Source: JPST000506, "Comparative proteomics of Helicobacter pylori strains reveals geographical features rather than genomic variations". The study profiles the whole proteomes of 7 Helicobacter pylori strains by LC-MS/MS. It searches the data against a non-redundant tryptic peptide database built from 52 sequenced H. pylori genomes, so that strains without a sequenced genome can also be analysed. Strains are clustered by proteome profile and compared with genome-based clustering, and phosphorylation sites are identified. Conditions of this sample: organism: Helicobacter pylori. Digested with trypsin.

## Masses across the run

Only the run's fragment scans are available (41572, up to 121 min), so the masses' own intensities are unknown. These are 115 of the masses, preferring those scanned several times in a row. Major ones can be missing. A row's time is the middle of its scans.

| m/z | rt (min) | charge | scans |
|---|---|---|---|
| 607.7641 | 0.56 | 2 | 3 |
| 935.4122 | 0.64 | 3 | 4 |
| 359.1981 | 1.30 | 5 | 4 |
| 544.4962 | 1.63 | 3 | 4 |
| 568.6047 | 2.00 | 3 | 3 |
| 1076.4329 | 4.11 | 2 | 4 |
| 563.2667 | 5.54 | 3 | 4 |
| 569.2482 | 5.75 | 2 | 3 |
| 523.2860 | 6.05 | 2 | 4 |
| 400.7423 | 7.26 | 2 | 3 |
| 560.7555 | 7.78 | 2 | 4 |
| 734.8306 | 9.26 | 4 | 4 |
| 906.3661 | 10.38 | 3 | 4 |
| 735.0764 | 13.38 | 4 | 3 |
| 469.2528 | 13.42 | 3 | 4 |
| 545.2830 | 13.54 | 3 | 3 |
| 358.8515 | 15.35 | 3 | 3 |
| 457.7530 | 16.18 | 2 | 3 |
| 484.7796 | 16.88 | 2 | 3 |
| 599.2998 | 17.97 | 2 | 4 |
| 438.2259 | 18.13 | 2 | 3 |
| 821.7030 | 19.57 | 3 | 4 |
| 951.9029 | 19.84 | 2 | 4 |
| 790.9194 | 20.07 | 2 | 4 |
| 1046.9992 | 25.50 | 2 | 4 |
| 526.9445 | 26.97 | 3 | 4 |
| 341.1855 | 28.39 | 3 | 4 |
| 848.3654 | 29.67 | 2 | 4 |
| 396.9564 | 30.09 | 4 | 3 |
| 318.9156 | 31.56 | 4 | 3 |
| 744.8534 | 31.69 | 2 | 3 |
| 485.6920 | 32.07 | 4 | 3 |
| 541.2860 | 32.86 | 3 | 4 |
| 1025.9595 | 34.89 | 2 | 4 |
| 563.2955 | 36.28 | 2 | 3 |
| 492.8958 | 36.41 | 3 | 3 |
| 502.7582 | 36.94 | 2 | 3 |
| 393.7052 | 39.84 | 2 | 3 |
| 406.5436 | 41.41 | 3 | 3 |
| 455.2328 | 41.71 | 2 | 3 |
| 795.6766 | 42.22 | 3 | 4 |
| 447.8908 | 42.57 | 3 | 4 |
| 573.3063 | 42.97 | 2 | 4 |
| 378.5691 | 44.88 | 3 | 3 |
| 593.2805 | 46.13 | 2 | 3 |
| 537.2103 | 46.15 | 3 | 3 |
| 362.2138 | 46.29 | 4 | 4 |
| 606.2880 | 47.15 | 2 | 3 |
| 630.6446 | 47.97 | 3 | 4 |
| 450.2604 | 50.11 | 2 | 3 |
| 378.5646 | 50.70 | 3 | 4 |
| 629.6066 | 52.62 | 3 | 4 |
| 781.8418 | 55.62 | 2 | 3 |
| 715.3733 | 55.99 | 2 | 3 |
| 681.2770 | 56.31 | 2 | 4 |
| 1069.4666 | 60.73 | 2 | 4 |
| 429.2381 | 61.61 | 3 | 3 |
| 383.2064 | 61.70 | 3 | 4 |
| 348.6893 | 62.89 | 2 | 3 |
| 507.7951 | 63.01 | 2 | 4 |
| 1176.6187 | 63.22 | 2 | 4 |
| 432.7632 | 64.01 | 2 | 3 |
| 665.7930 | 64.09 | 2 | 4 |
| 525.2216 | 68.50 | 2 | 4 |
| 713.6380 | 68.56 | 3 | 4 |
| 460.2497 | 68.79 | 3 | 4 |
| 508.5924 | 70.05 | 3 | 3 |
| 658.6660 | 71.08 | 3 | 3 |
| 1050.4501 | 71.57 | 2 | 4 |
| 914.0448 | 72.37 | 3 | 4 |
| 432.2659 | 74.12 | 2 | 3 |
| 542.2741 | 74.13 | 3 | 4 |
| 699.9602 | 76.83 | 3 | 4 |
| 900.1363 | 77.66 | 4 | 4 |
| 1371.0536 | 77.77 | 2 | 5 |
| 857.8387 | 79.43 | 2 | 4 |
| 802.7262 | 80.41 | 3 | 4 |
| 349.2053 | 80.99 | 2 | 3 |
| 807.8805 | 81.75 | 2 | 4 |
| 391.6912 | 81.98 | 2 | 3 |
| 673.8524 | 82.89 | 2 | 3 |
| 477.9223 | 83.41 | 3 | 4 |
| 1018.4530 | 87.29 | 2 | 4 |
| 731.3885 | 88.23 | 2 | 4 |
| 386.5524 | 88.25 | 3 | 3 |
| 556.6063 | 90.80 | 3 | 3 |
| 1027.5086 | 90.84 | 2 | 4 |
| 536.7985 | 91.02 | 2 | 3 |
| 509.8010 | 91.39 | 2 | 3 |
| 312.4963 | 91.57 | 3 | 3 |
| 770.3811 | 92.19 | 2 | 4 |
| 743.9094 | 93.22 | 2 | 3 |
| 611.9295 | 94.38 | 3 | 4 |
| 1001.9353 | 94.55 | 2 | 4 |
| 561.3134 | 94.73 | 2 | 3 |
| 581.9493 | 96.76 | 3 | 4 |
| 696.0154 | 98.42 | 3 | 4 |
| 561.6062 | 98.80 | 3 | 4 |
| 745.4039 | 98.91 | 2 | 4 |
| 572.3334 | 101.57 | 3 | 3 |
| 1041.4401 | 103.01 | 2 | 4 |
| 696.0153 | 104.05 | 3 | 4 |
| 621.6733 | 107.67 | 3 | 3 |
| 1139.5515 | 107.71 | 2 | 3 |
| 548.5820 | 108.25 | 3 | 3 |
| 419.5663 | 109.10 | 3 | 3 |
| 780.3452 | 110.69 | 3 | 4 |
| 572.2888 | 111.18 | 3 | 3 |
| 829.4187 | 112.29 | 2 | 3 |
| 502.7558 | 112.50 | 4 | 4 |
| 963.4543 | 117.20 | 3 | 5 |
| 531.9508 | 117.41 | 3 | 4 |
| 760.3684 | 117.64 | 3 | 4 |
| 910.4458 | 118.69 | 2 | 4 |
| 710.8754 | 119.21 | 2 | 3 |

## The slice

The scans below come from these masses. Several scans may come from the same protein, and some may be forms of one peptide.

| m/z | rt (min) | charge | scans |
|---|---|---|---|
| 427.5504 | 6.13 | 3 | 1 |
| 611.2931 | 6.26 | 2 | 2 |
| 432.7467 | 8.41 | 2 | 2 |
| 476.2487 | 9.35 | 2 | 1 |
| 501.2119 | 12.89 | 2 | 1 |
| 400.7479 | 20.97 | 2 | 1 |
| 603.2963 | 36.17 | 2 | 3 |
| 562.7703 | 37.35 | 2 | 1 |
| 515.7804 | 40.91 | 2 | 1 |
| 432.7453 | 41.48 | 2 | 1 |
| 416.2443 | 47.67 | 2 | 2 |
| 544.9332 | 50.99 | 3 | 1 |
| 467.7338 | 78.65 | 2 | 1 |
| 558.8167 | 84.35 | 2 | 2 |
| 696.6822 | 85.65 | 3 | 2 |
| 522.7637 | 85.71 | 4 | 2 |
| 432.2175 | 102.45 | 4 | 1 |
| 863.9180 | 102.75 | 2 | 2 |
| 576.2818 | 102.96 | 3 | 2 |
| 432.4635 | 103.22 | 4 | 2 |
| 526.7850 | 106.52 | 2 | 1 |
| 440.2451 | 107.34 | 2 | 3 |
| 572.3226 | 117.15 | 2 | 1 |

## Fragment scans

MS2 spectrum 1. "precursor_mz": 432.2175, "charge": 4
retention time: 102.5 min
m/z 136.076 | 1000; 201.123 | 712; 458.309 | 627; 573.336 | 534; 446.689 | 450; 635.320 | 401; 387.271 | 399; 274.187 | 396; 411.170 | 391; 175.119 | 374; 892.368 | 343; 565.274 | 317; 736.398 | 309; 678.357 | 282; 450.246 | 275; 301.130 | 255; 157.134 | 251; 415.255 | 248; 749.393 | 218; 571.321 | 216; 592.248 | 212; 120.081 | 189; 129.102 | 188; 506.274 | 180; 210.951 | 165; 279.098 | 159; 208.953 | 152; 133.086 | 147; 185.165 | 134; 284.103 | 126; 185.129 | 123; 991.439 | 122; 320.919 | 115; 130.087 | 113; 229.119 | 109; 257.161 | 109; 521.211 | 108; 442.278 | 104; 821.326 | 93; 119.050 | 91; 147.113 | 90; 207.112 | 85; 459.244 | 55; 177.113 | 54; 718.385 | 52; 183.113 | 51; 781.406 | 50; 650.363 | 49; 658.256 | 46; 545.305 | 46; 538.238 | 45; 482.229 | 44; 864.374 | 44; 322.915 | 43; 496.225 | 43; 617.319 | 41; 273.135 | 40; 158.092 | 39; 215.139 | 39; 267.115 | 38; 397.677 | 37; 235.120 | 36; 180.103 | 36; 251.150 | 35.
Proposed sequence: YHPHGDNAVYNALVR
Confidence in the match: near certain, 99%
Ions assigned: imm. Y at 136.076; y1-NH3 at 158.092; y1 at 175.119; y2-NH3 at 257.161; a2 at 273.135; y2 at 274.187; b2 at 301.130; y3 at 387.271; b7^2 at 411.170; b8^2 at 446.689; y4 at 458.309; b9^2 at 496.225; int. PHGDN at 521.211; int. PHGDNA at 592.248; y6-NH3 at 718.385; b7 at 821.326; a8 at 864.374; b8 at 892.368; b9 at 991.439

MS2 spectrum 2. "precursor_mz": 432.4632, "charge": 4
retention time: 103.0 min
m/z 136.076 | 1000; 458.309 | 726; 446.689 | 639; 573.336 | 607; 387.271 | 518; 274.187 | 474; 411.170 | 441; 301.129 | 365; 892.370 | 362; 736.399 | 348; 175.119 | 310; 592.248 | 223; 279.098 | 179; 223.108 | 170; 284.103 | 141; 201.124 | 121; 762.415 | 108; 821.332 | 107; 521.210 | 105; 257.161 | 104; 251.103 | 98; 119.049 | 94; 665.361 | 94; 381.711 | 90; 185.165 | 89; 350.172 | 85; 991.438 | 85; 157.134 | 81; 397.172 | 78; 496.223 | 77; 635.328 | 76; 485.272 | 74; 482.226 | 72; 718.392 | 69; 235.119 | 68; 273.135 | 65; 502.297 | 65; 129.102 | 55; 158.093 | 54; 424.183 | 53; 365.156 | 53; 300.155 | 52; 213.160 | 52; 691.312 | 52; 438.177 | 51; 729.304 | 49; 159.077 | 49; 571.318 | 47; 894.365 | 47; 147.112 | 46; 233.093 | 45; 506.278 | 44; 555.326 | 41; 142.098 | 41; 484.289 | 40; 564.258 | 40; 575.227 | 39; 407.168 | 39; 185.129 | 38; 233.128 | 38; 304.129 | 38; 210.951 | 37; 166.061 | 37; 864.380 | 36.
Proposed sequence: YHPHGDNAVYDALVR
Confidence in the match: near certain, 99%
Ions assigned: imm. Y at 136.076; int. AL-CO at 157.134; y1-NH3 at 158.093; y1 at 175.119; int. AL at 185.129; int. LV-CO at 185.165; int. LV at 213.160; int. HP at 235.119; int. YD-CO at 251.103; y2-NH3 at 257.161; a2 at 273.135; y2 at 274.187; int. YD at 279.098; int. DAL at 300.155; b2 at 301.129; y3 at 387.271; int. PHGD at 407.168; b7^2 at 411.170; b8-NH3^2 at 438.177; b8^2 at 446.689; y4 at 458.309; b9^2 at 496.223; int. PHGDN at 521.210; y5-H2O at 555.326; y5 at 573.336; int. PHGDNA at 592.248; y6-H2O at 718.392; y6 at 736.399; b7 at 821.332; a8 at 864.380; b8 at 892.370; b9 at 991.438

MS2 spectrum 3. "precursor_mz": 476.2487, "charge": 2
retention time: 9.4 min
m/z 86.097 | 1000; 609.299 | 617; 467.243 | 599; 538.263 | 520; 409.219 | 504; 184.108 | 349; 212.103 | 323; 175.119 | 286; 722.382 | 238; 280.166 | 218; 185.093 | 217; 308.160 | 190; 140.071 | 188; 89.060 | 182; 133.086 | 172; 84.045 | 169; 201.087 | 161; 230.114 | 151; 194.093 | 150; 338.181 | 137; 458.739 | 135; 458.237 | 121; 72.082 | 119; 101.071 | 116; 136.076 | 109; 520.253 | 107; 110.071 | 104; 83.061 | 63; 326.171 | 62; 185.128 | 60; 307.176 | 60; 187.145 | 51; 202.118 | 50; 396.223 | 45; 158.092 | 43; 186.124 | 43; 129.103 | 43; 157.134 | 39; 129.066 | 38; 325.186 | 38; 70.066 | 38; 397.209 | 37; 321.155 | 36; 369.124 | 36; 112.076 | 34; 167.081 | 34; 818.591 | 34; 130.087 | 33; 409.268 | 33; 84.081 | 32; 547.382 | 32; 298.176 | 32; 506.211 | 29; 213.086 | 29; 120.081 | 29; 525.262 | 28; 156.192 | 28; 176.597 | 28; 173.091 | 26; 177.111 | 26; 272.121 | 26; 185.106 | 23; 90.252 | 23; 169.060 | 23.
Proposed sequence: QTLAEAYR
Confidence in the match: near certain, 99%
Ions assigned: imm. E-H2O at 84.045; imm. L/I at 86.097; a1 at 101.071; imm. Y at 136.076; int. LA-CO at 157.134; y1-NH3 at 158.092; int. AE-CO at 173.091; y1 at 175.119; int. LA at 185.128; int. AE at 201.087; a2 at 202.118; b2-H2O at 212.103; b2-NH3 at 213.086; b2 at 230.114; int. AEA at 272.121; y2-NH3 at 321.155; b3-H2O at 325.186; b3-NH3 at 326.171; y2 at 338.181; b4-H2O at 396.223; b4-NH3 at 397.209; y3 at 409.219; precursor-H2O^2 at 467.243; y4-H2O at 520.253; b5-H2O at 525.262; y4 at 538.263; y5 at 609.299; y6 at 722.382

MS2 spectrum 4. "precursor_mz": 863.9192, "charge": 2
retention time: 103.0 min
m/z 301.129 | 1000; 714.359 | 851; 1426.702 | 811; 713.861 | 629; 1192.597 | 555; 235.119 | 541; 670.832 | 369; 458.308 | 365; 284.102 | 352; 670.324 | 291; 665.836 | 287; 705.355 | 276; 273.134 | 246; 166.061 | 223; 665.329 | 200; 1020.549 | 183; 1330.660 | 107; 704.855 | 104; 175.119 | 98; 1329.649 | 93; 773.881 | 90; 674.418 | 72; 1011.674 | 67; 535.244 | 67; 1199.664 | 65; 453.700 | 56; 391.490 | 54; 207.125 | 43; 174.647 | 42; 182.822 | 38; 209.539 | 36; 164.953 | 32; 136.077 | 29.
The same neutral mass as scan 2, at another charge and at about the same time. Shared peaks include scan 2's b2, y1 and y4.
Proposed sequence: YHPHGDNAVYDALVR
Confidence in the match: very likely, 90%
Ions assigned: imm. Y at 136.077; y1 at 175.119; int. HP-CO at 207.125; int. HP at 235.119; a2 at 273.134; b2 at 301.129; y4 at 458.308; b4 at 535.244; y12^2 at 665.329; y12^2 iso1 at 665.836; y13-H2O^2 at 704.855; y13-NH3^2 at 705.355; y13^2 at 713.861; y13^2 iso1 at 714.359; y14-NH3^2 at 773.881; y9 at 1020.549; y11 at 1192.597; y12 at 1329.649; y12 iso1 at 1330.660; y13 at 1426.702

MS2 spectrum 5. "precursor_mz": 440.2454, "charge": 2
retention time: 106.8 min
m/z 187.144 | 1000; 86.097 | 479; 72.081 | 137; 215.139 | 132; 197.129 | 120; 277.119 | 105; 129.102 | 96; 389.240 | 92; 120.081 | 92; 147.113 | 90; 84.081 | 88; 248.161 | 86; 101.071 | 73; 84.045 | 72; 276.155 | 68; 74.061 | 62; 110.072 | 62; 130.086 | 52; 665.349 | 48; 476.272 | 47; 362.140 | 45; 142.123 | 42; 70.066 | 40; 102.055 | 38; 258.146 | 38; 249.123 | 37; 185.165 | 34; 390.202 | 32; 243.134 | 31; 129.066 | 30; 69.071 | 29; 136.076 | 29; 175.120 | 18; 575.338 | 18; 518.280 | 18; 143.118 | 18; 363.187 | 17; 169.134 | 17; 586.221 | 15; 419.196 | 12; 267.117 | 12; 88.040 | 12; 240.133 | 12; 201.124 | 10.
Proposed sequence: TIFELEK
Confidence in the match: near certain, 98%
Ions assigned: a1 at 74.061; imm. E-H2O at 84.045; imm. K-NH3 at 84.081; imm. L/I at 86.097; imm. E at 102.055; imm. F at 120.081; y1-H2O at 129.102; y1-NH3 at 130.086; y1 at 147.113; a2 at 187.144; b2-H2O at 197.129; b2 at 215.139; int. EL at 243.134; int. FE-CO at 249.123; y2-H2O at 258.146; y2 at 276.155; int. FE at 277.119; y3 at 389.240; int. IFE at 390.202; y4 at 518.280; y5 at 665.349

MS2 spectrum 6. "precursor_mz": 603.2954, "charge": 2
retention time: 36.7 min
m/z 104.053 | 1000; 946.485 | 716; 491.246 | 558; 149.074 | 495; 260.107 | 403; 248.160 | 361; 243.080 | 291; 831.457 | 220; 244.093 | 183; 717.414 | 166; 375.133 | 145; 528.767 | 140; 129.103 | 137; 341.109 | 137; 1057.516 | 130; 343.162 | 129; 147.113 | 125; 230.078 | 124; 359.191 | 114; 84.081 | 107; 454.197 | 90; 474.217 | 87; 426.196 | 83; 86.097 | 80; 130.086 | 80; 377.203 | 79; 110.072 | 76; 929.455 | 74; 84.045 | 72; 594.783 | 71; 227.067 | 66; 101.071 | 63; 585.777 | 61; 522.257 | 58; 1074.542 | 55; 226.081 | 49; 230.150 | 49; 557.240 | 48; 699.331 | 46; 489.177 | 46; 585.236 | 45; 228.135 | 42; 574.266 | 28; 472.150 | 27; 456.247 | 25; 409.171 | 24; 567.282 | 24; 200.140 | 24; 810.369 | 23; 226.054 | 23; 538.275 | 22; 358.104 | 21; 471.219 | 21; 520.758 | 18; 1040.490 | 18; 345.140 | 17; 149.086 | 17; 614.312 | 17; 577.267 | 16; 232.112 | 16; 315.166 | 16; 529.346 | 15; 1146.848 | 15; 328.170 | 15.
Proposed sequence: MQDNLINETK
Confidence in the match: near certain, 99%
Ions assigned: imm. E-H2O at 84.045; imm. K-NH3 at 84.081; imm. L/I at 86.097; imm. Q at 101.071; imm. M at 104.053; y1-H2O at 129.103; y1-NH3 at 130.086; y1 at 147.113; int. NL-CO at 200.140; int. NL at 228.135; int. DN at 230.078; y2-H2O at 230.150; a2 at 232.112; b2-NH3 at 243.080; int. QD at 244.093; y2 at 248.160; b2 at 260.107; int. DNL at 343.162; int. NET at 345.140; b3-NH3 at 358.104; y3-H2O at 359.191; b3 at 375.133; y3 at 377.203; int. DNLI at 456.247; int. QDNL at 471.219; b4-NH3 at 472.150; y4-NH3 at 474.217; b4 at 489.177; y4 at 491.246; y9-H2O^2 at 528.767; b5-NH3 at 585.236; precursor-NH3^2 at 594.783; y6 at 717.414; y7 at 831.457; y8-NH3 at 929.455; y8 at 946.485; y9-NH3 at 1057.516; y9 at 1074.542

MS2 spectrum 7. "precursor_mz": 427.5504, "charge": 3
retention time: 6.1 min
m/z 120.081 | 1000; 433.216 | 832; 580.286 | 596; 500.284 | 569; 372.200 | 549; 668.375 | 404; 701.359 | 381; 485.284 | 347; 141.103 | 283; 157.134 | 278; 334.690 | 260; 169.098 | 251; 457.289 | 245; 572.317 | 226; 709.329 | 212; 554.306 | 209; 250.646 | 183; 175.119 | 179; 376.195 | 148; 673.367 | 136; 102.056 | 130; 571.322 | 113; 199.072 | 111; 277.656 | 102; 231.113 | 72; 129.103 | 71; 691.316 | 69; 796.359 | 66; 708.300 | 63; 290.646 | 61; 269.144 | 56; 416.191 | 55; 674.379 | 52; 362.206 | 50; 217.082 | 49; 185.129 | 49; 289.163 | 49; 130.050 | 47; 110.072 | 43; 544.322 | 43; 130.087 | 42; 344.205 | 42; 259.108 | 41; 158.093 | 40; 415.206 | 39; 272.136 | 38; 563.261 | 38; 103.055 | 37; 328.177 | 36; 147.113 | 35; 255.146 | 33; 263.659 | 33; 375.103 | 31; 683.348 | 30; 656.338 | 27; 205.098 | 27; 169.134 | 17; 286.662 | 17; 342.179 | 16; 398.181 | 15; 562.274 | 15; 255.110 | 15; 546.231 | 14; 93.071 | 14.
Proposed sequence: RTNLSEFGSNR
Confidence in the match: near certain, 99%
Ions assigned: imm. E at 102.056; imm. F at 120.081; y1-NH3 at 158.093; y1 at 175.119; int. SE-H2O at 199.072; int. FG at 205.098; int. SE at 217.082; y2-NH3 at 272.136; b5-H2O^2 at 277.656; b5^2 at 286.662; y2 at 289.163; y5^2 at 290.646; b6-H2O^2 at 342.179; a3 at 344.205; b3 at 372.200; y3 at 376.195; y4-H2O at 415.206; y4-NH3 at 416.191; y4 at 433.216; a4 at 457.289; b4 at 485.284; a5 at 544.322; b5-H2O at 554.306; y5-H2O at 562.274; y5-NH3 at 563.261; b5 at 572.317; y5 at 580.286; a6 at 673.367; b6-H2O at 683.348; y6-H2O at 691.316; b6 at 701.359; y6 at 709.329; y7 at 796.359

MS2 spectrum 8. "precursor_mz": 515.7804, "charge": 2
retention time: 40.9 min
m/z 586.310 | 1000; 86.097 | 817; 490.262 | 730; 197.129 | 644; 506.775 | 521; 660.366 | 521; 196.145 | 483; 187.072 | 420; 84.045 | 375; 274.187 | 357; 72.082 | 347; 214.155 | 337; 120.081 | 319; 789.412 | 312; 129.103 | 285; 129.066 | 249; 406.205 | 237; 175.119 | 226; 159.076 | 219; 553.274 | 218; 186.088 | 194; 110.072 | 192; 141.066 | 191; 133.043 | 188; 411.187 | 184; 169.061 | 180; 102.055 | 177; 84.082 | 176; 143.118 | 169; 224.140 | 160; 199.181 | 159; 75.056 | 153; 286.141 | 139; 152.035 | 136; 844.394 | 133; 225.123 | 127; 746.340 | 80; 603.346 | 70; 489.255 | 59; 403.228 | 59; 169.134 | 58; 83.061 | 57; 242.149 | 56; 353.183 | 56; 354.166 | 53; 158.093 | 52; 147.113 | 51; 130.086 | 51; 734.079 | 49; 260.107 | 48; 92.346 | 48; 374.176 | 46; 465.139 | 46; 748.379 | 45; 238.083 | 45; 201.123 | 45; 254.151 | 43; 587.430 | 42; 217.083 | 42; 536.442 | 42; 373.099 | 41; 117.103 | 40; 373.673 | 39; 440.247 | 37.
Proposed sequence: QIEGISEVR
Confidence in the match: near certain, 99%
Ions assigned: imm. V at 72.082; imm. E-H2O at 84.045; imm. L/I at 86.097; imm. E at 102.055; y1-NH3 at 158.093; int. EG-CO at 159.076; int. EG-H2O at 169.061; y1 at 175.119; int. EG at 187.072; int. IS at 201.123; a2 at 214.155; int. SE at 217.083; b2-H2O at 224.140; b2-NH3 at 225.123; b2 at 242.149; y2 at 274.187; b3-H2O at 353.183; b3-NH3 at 354.166; y3 at 403.228; b4-NH3 at 411.187; y4 at 490.262; precursor-H2O^2 at 506.775; y5 at 603.346; y6 at 660.366; y7 at 789.412

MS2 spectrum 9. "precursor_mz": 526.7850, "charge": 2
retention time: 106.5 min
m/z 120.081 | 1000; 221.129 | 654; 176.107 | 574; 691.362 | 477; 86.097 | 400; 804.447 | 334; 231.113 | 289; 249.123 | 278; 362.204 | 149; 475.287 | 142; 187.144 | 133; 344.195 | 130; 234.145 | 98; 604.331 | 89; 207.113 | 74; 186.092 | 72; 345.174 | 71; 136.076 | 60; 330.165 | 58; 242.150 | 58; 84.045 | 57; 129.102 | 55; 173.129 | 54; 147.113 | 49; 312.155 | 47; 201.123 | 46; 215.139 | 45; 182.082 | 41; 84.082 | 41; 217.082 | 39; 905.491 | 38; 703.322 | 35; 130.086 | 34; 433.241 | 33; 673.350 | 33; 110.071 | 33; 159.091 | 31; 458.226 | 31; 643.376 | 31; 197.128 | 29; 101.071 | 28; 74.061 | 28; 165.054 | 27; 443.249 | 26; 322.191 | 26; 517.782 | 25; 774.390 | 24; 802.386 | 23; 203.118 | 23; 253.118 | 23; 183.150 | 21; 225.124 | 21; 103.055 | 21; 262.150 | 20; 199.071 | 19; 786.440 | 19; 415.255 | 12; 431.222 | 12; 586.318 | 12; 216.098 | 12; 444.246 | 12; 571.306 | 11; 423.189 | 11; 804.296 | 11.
Proposed sequence: FTLSEIQSK
Confidence in the match: near certain, 99%
Ions assigned: imm. T at 74.061; imm. E-H2O at 84.045; imm. K-NH3 at 84.082; imm. L/I at 86.097; imm. Q at 101.071; imm. F at 120.081; y1-H2O at 129.102; y1-NH3 at 130.086; y1 at 147.113; int. LS-CO at 173.129; int. TL-CO at 187.144; int. TL-H2O at 197.128; int. SE-H2O at 199.071; int. LS at 201.123; int. TL at 215.139; int. QS at 216.098; int. SE at 217.082; a2 at 221.129; b2-H2O at 231.113; y2 at 234.145; int. IQ at 242.150; b2 at 249.123; int. LSE-H2O at 312.155; int. LSE at 330.165; b3-H2O at 344.195; y3-NH3 at 345.174; b3 at 362.204; int. LSEI at 443.249; y8-H2O^2 at 444.246; int. SEIQ at 458.226; y4 at 475.287; precursor-H2O^2 at 517.782; y5-H2O at 586.318; y5 at 604.331; b6-H2O at 673.350; b6 at 691.362; y7-H2O at 786.440; y7 at 804.447; y8 at 905.491

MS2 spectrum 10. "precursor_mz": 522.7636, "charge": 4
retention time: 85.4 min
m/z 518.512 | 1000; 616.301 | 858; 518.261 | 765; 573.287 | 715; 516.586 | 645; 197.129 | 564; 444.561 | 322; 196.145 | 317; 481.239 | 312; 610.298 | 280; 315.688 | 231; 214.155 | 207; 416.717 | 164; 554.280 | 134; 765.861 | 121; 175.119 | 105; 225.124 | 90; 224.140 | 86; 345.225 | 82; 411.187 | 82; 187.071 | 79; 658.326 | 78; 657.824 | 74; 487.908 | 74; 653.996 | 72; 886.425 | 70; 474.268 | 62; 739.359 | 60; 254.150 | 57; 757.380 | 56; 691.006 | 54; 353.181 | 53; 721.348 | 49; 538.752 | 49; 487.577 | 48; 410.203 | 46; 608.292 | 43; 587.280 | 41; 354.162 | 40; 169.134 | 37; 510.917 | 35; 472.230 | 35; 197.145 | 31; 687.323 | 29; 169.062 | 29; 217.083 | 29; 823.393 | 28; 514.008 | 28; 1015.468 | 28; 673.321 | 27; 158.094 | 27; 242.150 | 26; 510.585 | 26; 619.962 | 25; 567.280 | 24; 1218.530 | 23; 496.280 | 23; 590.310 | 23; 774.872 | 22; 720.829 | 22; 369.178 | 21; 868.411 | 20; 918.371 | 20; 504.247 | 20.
Proposed sequence: QIEGISEVRDESDREGIR
Confidence in the match: near certain, 99%
Ions assigned: y1-NH3 at 158.094; int. EG-H2O at 169.062; y1 at 175.119; int. EG at 187.071; a2 at 214.155; int. SE at 217.083; b2-H2O at 224.140; b2-NH3 at 225.124; b2 at 242.150; y5^2 at 315.688; y3 at 345.225; b3-H2O at 353.181; b3-NH3 at 354.162; b4-H2O at 410.203; b4-NH3 at 411.187; y7^2 at 416.717; y11^3 at 444.561; y8-H2O^2 at 472.230; y4 at 474.268; y8^2 at 481.239; y12^3 at 487.577; y12^3 iso1 at 487.908; y13^3 at 516.586; precursor-H2O^4 at 518.261; precursor-NH3^4 at 518.512; y9^2 at 538.752; y14^3 at 554.280; y15^3 at 573.287; y10-NH3^2 at 608.292; y16^3 at 616.301; y17^3 at 653.996; y11-NH3^2 at 657.824; y11-NH3^2 iso1 at 658.326; b13-H2O^2 at 720.829; b7-H2O at 739.359; b7 at 757.380; y13-NH3^2 at 765.861

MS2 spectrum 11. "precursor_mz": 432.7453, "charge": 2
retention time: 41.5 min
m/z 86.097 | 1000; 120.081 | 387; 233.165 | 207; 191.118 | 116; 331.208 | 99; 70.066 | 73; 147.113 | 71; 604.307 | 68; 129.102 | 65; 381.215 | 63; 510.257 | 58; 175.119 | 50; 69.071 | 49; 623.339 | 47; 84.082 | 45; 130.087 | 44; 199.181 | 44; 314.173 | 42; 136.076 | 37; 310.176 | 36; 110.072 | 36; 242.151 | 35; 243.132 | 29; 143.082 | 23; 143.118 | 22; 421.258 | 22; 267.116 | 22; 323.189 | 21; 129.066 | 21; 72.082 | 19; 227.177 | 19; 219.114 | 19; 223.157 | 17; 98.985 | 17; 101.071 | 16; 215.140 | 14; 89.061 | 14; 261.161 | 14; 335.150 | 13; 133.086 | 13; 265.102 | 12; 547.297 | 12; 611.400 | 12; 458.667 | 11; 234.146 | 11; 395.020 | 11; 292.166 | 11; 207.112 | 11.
Proposed sequence: AGIIEAYK
Confidence in the match: near certain, 99%
Ions assigned: imm. K-NH3 at 84.082; imm. L/I at 86.097; a2 at 101.071; b2 at 129.066; y1-H2O at 129.102; y1-NH3 at 130.087; imm. Y at 136.076; y1 at 147.113; int. II-CO at 199.181; int. II at 227.177; b3 at 242.151; y2-H2O at 292.166; y2 at 310.176; int. IEA at 314.173; y3 at 381.215; y4 at 510.257; y5 at 623.339

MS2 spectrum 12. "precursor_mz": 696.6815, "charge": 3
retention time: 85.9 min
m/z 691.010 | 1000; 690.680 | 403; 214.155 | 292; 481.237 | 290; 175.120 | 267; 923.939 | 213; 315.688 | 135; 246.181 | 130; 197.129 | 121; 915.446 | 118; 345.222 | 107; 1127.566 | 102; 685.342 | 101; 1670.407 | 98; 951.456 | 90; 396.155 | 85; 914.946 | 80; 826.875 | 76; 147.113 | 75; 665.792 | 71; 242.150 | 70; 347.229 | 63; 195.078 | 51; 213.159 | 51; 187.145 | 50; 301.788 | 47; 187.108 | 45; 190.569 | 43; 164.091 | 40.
The same neutral mass as scan 10, in a different charge state and at about the same time. Recurring here: that scan's b2, y1, y3, y5^2 and y8^2.
Proposed sequence: QIEGISEVRDESDREGIR
Confidence in the match: very likely, 90%
Ions assigned: y1 at 175.120; a2 at 214.155; b2 at 242.150; y5^2 at 315.688; y3 at 345.222; y8^2 at 481.237; precursor-H2O^3 at 690.680; precursor-NH3^3 at 691.010; y16-H2O^2 at 914.946; y16-NH3^2 at 915.446; y16^2 at 923.939; b10 at 1127.566

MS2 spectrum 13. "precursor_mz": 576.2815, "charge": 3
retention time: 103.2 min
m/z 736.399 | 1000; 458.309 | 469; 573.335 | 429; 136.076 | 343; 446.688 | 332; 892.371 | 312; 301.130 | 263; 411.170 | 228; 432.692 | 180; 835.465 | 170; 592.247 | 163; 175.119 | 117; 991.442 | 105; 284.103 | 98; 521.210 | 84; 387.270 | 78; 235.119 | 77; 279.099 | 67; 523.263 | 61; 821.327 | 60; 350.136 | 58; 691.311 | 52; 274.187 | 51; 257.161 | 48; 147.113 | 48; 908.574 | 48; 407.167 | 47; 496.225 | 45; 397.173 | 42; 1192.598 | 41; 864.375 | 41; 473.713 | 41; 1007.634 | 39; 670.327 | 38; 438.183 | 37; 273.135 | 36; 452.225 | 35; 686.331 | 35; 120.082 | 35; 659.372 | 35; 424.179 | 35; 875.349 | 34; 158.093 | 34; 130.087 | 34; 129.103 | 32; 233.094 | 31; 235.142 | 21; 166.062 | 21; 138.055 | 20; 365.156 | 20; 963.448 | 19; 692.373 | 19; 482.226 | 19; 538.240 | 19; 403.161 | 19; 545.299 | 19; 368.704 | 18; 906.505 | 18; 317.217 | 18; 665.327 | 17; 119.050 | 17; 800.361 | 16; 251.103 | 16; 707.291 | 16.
Same neutral mass as scan 2, at another charge and at about the same time. The peaks in common include scan 2's b9, b9^2, y1, y2, y3, y4, y5 and y6.
Proposed sequence: YHPHGDNAVYDALVR
Confidence in the match: near certain, 99%
Ions assigned: imm. Y at 136.076; y1-NH3 at 158.093; y1 at 175.119; int. HP at 235.119; int. YD-CO at 251.103; y2-NH3 at 257.161; a2 at 273.135; y2 at 274.187; int. YD at 279.099; b2 at 301.130; int. YDA at 350.136; y6^2 at 368.704; y3 at 387.270; int. PHGD at 407.167; b7^2 at 411.170; b8^2 at 446.688; y4 at 458.309; b9^2 at 496.225; int. PHGDN at 521.210; y5 at 573.335; int. PHGDNA at 592.247; y12^2 at 665.327; b6 at 707.291; y6 at 736.399; b7 at 821.327; y7 at 835.465; a8 at 864.375; b8-NH3 at 875.349; b8 at 892.371; y8 at 906.505; a9 at 963.448; b9 at 991.442; y11 at 1192.598

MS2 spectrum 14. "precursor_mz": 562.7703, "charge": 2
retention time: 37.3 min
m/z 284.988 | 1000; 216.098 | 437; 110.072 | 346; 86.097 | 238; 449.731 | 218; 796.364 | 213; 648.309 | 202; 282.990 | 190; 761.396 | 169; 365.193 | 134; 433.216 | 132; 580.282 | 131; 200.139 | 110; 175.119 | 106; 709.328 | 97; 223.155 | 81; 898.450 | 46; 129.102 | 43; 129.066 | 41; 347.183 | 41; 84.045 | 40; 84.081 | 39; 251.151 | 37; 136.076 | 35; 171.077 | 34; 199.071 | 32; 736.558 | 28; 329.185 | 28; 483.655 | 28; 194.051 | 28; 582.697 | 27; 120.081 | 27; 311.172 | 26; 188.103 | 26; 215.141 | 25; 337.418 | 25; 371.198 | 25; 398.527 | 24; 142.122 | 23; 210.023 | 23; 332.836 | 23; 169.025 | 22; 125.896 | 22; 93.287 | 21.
Against scan 7, this peptide measures about 156.10 Da lighter. Recurring here: that scan's y1, y4, y5, y6 and y7. Moved by the same mass: scan 7's b3 to 216.098 (b2 here), b4 to 329.185 (b3 here).
Proposed sequence: TNLSEFGSNR
Confidence in the match: near certain, 99%
Ions assigned: imm. E-H2O at 84.045; imm. L/I at 86.097; imm. F at 120.081; y1 at 175.119; a2 at 188.103; b2-NH3 at 199.071; b2 at 216.098; b3-H2O at 311.172; b3 at 329.185; y4 at 433.216; y5 at 580.282; y6 at 709.328; y7 at 796.364

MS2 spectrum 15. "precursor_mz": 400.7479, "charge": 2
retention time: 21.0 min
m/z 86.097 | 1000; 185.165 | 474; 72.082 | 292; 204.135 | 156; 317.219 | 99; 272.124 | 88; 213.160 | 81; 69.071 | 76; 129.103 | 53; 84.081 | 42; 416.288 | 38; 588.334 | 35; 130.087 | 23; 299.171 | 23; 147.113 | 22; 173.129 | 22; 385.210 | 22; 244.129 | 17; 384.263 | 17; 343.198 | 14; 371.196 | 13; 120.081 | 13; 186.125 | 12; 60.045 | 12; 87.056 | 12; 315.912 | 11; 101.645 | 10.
Proposed sequence: IVGDVIGK
Confidence in the match: near certain, 99%
Ions assigned: imm. V at 72.082; imm. K-NH3 at 84.081; imm. L/I at 86.097; y1-H2O at 129.103; y1-NH3 at 130.087; y1 at 147.113; a2 at 185.165; y2-H2O at 186.125; y2 at 204.135; b2 at 213.160; int. VGD at 272.124; y3 at 317.219; int. VGDV at 371.196; b4 at 385.210; y4 at 416.288; y6 at 588.334

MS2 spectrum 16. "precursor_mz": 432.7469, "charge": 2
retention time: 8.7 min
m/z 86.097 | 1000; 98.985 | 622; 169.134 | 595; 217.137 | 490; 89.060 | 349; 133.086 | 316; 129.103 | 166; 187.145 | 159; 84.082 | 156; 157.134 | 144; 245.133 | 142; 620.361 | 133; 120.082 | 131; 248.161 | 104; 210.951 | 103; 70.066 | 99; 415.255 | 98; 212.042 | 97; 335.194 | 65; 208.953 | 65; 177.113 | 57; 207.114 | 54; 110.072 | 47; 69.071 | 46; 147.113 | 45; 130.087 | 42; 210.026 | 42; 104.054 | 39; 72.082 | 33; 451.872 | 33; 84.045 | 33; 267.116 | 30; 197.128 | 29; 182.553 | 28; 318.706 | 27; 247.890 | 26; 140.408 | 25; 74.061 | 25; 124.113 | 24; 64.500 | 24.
Proposed sequence: IMATLSTK
Confidence in the match: very likely, 95%
Ions assigned: imm. T at 74.061; imm. K-NH3 at 84.082; imm. L/I at 86.097; imm. M at 104.054; y1-H2O at 129.103; y1-NH3 at 130.087; y1 at 147.113; a2 at 217.137; b2 at 245.133; y2 at 248.161; y3 at 335.194; y6 at 620.361

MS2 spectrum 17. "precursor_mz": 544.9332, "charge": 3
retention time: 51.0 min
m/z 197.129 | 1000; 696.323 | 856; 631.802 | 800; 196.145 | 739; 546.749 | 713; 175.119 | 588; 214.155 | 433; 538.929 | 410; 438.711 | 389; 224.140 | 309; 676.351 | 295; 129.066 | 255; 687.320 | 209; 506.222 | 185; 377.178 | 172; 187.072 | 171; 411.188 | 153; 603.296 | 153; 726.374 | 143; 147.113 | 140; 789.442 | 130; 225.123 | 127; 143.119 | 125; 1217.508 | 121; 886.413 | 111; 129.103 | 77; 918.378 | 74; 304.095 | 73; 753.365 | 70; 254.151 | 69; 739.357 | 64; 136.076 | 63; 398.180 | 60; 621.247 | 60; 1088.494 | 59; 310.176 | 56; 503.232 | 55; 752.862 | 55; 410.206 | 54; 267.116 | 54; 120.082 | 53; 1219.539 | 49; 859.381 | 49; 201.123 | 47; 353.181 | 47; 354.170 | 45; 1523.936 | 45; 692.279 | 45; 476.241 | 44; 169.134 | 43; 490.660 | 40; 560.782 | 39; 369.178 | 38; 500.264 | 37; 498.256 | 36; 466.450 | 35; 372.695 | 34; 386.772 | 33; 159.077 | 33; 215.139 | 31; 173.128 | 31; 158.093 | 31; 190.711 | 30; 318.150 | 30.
Proposed sequence: QIEGISEVRDESDR
Confidence in the match: near certain, 99%
Ions assigned: y1-NH3 at 158.093; int. EG-CO at 159.077; int. IS-CO at 173.128; y1 at 175.119; int. EG at 187.072; int. IS at 201.123; a2 at 214.155; b2-H2O at 224.140; b2-NH3 at 225.123; b3-H2O at 353.181; y3 at 377.178; b4-H2O at 410.206; b4-NH3 at 411.188; y7^2 at 438.711; b9-NH3^2 at 498.256; y8^2 at 503.232; y4 at 506.222; precursor-H2O^3 at 538.929; y9^2 at 546.749; y10^2 at 603.296; y5 at 621.247; y11^2 at 631.802; y12-H2O^2 at 687.320; y12^2 at 696.323; b7-H2O at 739.357; y13^2 at 752.862; y13^2 iso1 at 753.365

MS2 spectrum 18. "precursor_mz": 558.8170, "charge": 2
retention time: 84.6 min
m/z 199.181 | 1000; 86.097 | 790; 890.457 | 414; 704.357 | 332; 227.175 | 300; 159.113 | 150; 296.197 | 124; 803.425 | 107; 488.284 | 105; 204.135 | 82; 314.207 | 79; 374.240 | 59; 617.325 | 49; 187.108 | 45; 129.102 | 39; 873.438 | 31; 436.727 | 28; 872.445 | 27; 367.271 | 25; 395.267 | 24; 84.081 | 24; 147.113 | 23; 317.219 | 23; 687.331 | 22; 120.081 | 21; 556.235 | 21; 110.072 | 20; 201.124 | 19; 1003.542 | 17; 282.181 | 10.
Proposed sequence: LLSVSENGLGK
Confidence in the match: near certain, 99%
Ions assigned: imm. K-NH3 at 84.081; imm. L/I at 86.097; y1-H2O at 129.102; y1 at 147.113; y2-NH3 at 187.108; a2 at 199.181; int. LS at 201.124; y2 at 204.135; b2 at 227.175; b3-H2O at 296.197; b3 at 314.207; y3 at 317.219; y4 at 374.240; b4-H2O at 395.267; y9-H2O^2 at 436.727; y5 at 488.284; y6 at 617.325; y7-NH3 at 687.331; y7 at 704.357; y8 at 803.425; y9-H2O at 872.445; y9-NH3 at 873.438; y9 at 890.457; y10 at 1003.542

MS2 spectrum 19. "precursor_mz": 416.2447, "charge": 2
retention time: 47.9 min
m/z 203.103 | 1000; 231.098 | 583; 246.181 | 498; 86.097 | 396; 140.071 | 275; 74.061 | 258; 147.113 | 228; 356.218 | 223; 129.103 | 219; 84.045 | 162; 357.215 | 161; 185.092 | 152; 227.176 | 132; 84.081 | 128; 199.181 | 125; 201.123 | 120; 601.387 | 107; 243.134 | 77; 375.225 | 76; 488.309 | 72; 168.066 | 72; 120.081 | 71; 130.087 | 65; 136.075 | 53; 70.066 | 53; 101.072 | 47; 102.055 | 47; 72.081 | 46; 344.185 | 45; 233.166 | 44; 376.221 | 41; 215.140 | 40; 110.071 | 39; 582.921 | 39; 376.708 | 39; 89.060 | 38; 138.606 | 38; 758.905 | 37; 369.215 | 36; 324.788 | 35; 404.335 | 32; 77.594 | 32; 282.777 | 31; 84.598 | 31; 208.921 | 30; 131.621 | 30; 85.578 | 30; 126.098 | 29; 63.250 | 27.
Proposed sequence: TELLEVK
Confidence in the match: near certain, 99%
Ions assigned: imm. V at 72.081; a1 at 74.061; imm. E-H2O at 84.045; imm. K-NH3 at 84.081; imm. L/I at 86.097; imm. E at 102.055; y1-H2O at 129.103; y1-NH3 at 130.087; y1 at 147.113; int. LL-CO at 199.181; a2 at 203.103; int. EL-CO at 215.140; int. LL at 227.176; b2 at 231.098; int. EL at 243.134; y2 at 246.181; b3 at 344.185; int. ELL at 356.218; y3-H2O at 357.215; y3 at 375.225; y4 at 488.309; y5 at 601.387

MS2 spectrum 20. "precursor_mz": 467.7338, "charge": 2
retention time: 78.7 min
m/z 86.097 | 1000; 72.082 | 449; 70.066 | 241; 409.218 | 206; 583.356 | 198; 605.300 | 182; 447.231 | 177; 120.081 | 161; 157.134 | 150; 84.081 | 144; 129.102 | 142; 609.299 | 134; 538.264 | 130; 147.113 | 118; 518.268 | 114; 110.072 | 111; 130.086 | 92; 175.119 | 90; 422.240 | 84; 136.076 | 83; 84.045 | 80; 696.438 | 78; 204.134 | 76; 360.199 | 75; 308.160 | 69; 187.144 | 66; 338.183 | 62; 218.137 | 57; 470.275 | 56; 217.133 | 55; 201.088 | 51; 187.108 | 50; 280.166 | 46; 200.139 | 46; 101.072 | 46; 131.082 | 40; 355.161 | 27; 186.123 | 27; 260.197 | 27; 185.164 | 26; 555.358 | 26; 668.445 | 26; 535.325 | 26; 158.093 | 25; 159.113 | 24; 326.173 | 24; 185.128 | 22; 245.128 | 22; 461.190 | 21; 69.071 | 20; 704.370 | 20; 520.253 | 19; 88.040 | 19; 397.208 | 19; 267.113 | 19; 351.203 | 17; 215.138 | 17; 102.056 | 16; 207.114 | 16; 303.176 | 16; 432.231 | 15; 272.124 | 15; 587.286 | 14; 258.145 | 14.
Relative to scan 3, this peptide measures about 17.03 Da lighter. Recurring here: scan 3's y1, y2, y3, y4 and y5.
Proposed sequence: [-17.0265]-QTLAEAYR
Confidence in the match: near certain, 99%
Ions assigned: a1 at 84.045; imm. L/I at 86.097; imm. Q at 101.072; imm. E at 102.056; imm. Y at 136.076; y1-NH3 at 158.093; y1 at 175.119; int. AEA at 272.124; b3-H2O at 308.160; b3 at 326.173; y2 at 338.183; b4 at 397.208; y3 at 409.218; y4-H2O at 520.253; y4 at 538.264; y5 at 609.299; y6-H2O at 704.370
Probable co-eluting peptide: REALLIVSASGGAR, 3+, precursor 467.27. Ions: y3 at 303.176; y4 at 360.199; y5 at 447.231; b4 at 470.275; y6 at 518.268; b5 at 583.356; y7 at 605.300; b6 at 696.438

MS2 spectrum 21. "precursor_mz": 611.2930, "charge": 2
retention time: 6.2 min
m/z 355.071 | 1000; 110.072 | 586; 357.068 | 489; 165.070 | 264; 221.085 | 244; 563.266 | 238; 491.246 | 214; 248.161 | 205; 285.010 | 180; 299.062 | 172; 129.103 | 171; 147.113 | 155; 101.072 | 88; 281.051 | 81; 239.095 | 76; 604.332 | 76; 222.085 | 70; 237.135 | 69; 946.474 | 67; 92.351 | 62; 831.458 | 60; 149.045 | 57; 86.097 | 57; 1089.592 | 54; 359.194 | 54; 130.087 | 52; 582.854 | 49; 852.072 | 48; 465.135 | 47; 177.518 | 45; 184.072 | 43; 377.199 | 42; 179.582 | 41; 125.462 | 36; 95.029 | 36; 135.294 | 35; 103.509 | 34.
Against scan 6, this peptide measures about 16.00 Da heavier. Shared peaks include that scan's y1, y2, y3, y4 and y7.
Proposed sequence: M[+15.9949]QDNLINETK
Confidence in the match: near certain, 99%
Ions assigned: imm. L/I at 86.097; imm. Q at 101.072; y1-H2O at 129.103; y1-NH3 at 130.087; y1 at 147.113; y2 at 248.161; y3-H2O at 359.194; y3 at 377.199; y4 at 491.246; y5 at 604.332; y7 at 831.458

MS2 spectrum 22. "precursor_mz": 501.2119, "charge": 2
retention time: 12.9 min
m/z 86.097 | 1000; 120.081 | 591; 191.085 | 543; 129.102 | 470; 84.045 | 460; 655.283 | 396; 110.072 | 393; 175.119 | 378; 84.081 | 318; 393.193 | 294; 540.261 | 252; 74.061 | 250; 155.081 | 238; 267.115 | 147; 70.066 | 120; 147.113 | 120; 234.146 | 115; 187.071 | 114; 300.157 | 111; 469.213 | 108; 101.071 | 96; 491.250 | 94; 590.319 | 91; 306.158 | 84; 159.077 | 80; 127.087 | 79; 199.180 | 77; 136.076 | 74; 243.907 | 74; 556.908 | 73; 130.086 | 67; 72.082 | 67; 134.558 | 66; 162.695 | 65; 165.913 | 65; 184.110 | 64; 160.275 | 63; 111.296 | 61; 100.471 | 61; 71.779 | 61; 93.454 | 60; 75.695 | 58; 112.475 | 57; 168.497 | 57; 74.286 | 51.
Proposed sequence: M[+15.9949]AQDFSMR
Confidence in the match: near certain, 99%
Ions assigned: imm. Q-NH3 at 84.045; imm. Q at 101.071; imm. F at 120.081; b2-CH4SO at 155.081; y1 at 175.119; a2 at 191.085; y2 at 306.158; y3 at 393.193; precursor-CH4SO^2 at 469.213; y4 at 540.261; y5 at 655.283

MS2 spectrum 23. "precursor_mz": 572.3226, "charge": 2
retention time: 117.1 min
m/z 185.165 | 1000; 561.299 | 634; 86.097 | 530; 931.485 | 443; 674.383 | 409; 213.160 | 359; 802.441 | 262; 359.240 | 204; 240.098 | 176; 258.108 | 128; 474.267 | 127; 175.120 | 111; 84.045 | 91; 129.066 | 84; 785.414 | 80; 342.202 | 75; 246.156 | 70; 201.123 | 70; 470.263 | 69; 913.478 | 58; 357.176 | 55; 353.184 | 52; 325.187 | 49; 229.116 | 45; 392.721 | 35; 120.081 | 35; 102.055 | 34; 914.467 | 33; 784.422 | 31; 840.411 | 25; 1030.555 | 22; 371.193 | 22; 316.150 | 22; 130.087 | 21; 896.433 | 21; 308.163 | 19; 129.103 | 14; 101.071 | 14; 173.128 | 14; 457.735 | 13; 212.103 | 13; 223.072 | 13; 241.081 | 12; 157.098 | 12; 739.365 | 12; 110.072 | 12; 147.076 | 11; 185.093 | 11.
Proposed sequence: LVEQISDLAR
Confidence in the match: near certain, 99%
Ions assigned: imm. E-H2O at 84.045; imm. L/I at 86.097; imm. Q at 101.071; imm. E at 102.055; int. IS-CO at 173.128; y1 at 175.120; a2 at 185.165; int. IS at 201.123; b2 at 213.160; int. VE at 229.116; int. EQ-H2O at 240.098; y2 at 246.156; int. EQ at 258.108; int. ISD at 316.150; b3 at 342.202; int. EQI-H2O at 353.184; int. VEQ at 357.176; y3 at 359.240; int. EQI at 371.193; y7-H2O^2 at 392.721; y8-NH3^2 at 457.735; b4 at 470.263; y4 at 474.267; y5 at 561.299; y6 at 674.383; y7 at 802.441; y8-H2O at 913.478; y8-NH3 at 914.467; y8 at 931.485; y9 at 1030.555

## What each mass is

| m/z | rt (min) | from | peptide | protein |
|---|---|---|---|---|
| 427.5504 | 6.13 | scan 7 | RTNLSEFGSNR | gyrA |
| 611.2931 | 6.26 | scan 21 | M[+15.9949]QDNLINETK | gyrA |
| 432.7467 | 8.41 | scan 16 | IMATLSTK | gyrA |
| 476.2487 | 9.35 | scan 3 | QTLAEAYR | gyrA |
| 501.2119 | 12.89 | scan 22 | M[+15.9949]AQDFSMR | gyrA |
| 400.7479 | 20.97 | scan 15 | IVGDVIGK | gyrA |
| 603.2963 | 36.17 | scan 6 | MQDNLINETK | gyrA |
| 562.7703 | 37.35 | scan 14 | TNLSEFGSNR | gyrA |
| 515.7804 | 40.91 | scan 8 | QIEGISEVR | gyrA |
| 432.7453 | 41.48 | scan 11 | AGIIEAYK | gyrA |
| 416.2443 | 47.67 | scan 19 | TELLEVK | gyrA |
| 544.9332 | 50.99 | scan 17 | QIEGISEVRDESDR | gyrA |
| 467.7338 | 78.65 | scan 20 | [-17.0265]-QTLAEAYR | gyrA |
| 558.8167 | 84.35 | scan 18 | LLSVSENGLGK | gyrA |
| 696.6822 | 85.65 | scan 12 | QIEGISEVRDESDREGIR | gyrA |
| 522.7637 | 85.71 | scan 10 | QIEGISEVRDESDREGIR | gyrA |
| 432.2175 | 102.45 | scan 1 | YHPHGDNAVYNALVR | a variant or close relative of gyrA |
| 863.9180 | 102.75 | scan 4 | YHPHGDNAVYDALVR | gyrA |
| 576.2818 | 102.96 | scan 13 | YHPHGDNAVYDALVR | gyrA |
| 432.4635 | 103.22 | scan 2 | YHPHGDNAVYDALVR | gyrA |
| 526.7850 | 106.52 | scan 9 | FTLSEIQSK | gyrA |
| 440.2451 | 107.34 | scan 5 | TIFELEK | gyrA |
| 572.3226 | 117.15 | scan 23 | LVEQISDLAR | gyrA |

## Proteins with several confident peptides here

- Scans 1, 2, 3, 4, 5, 6, 7, 8, 9, 10, 11, 12, 13, 14, 15, 16, 17, 18, 19, 20, 21, 22 and 23: 18 peptides of DNA gyrase subunit A (gyrA, A0A6S6PDX9) or of its close relatives.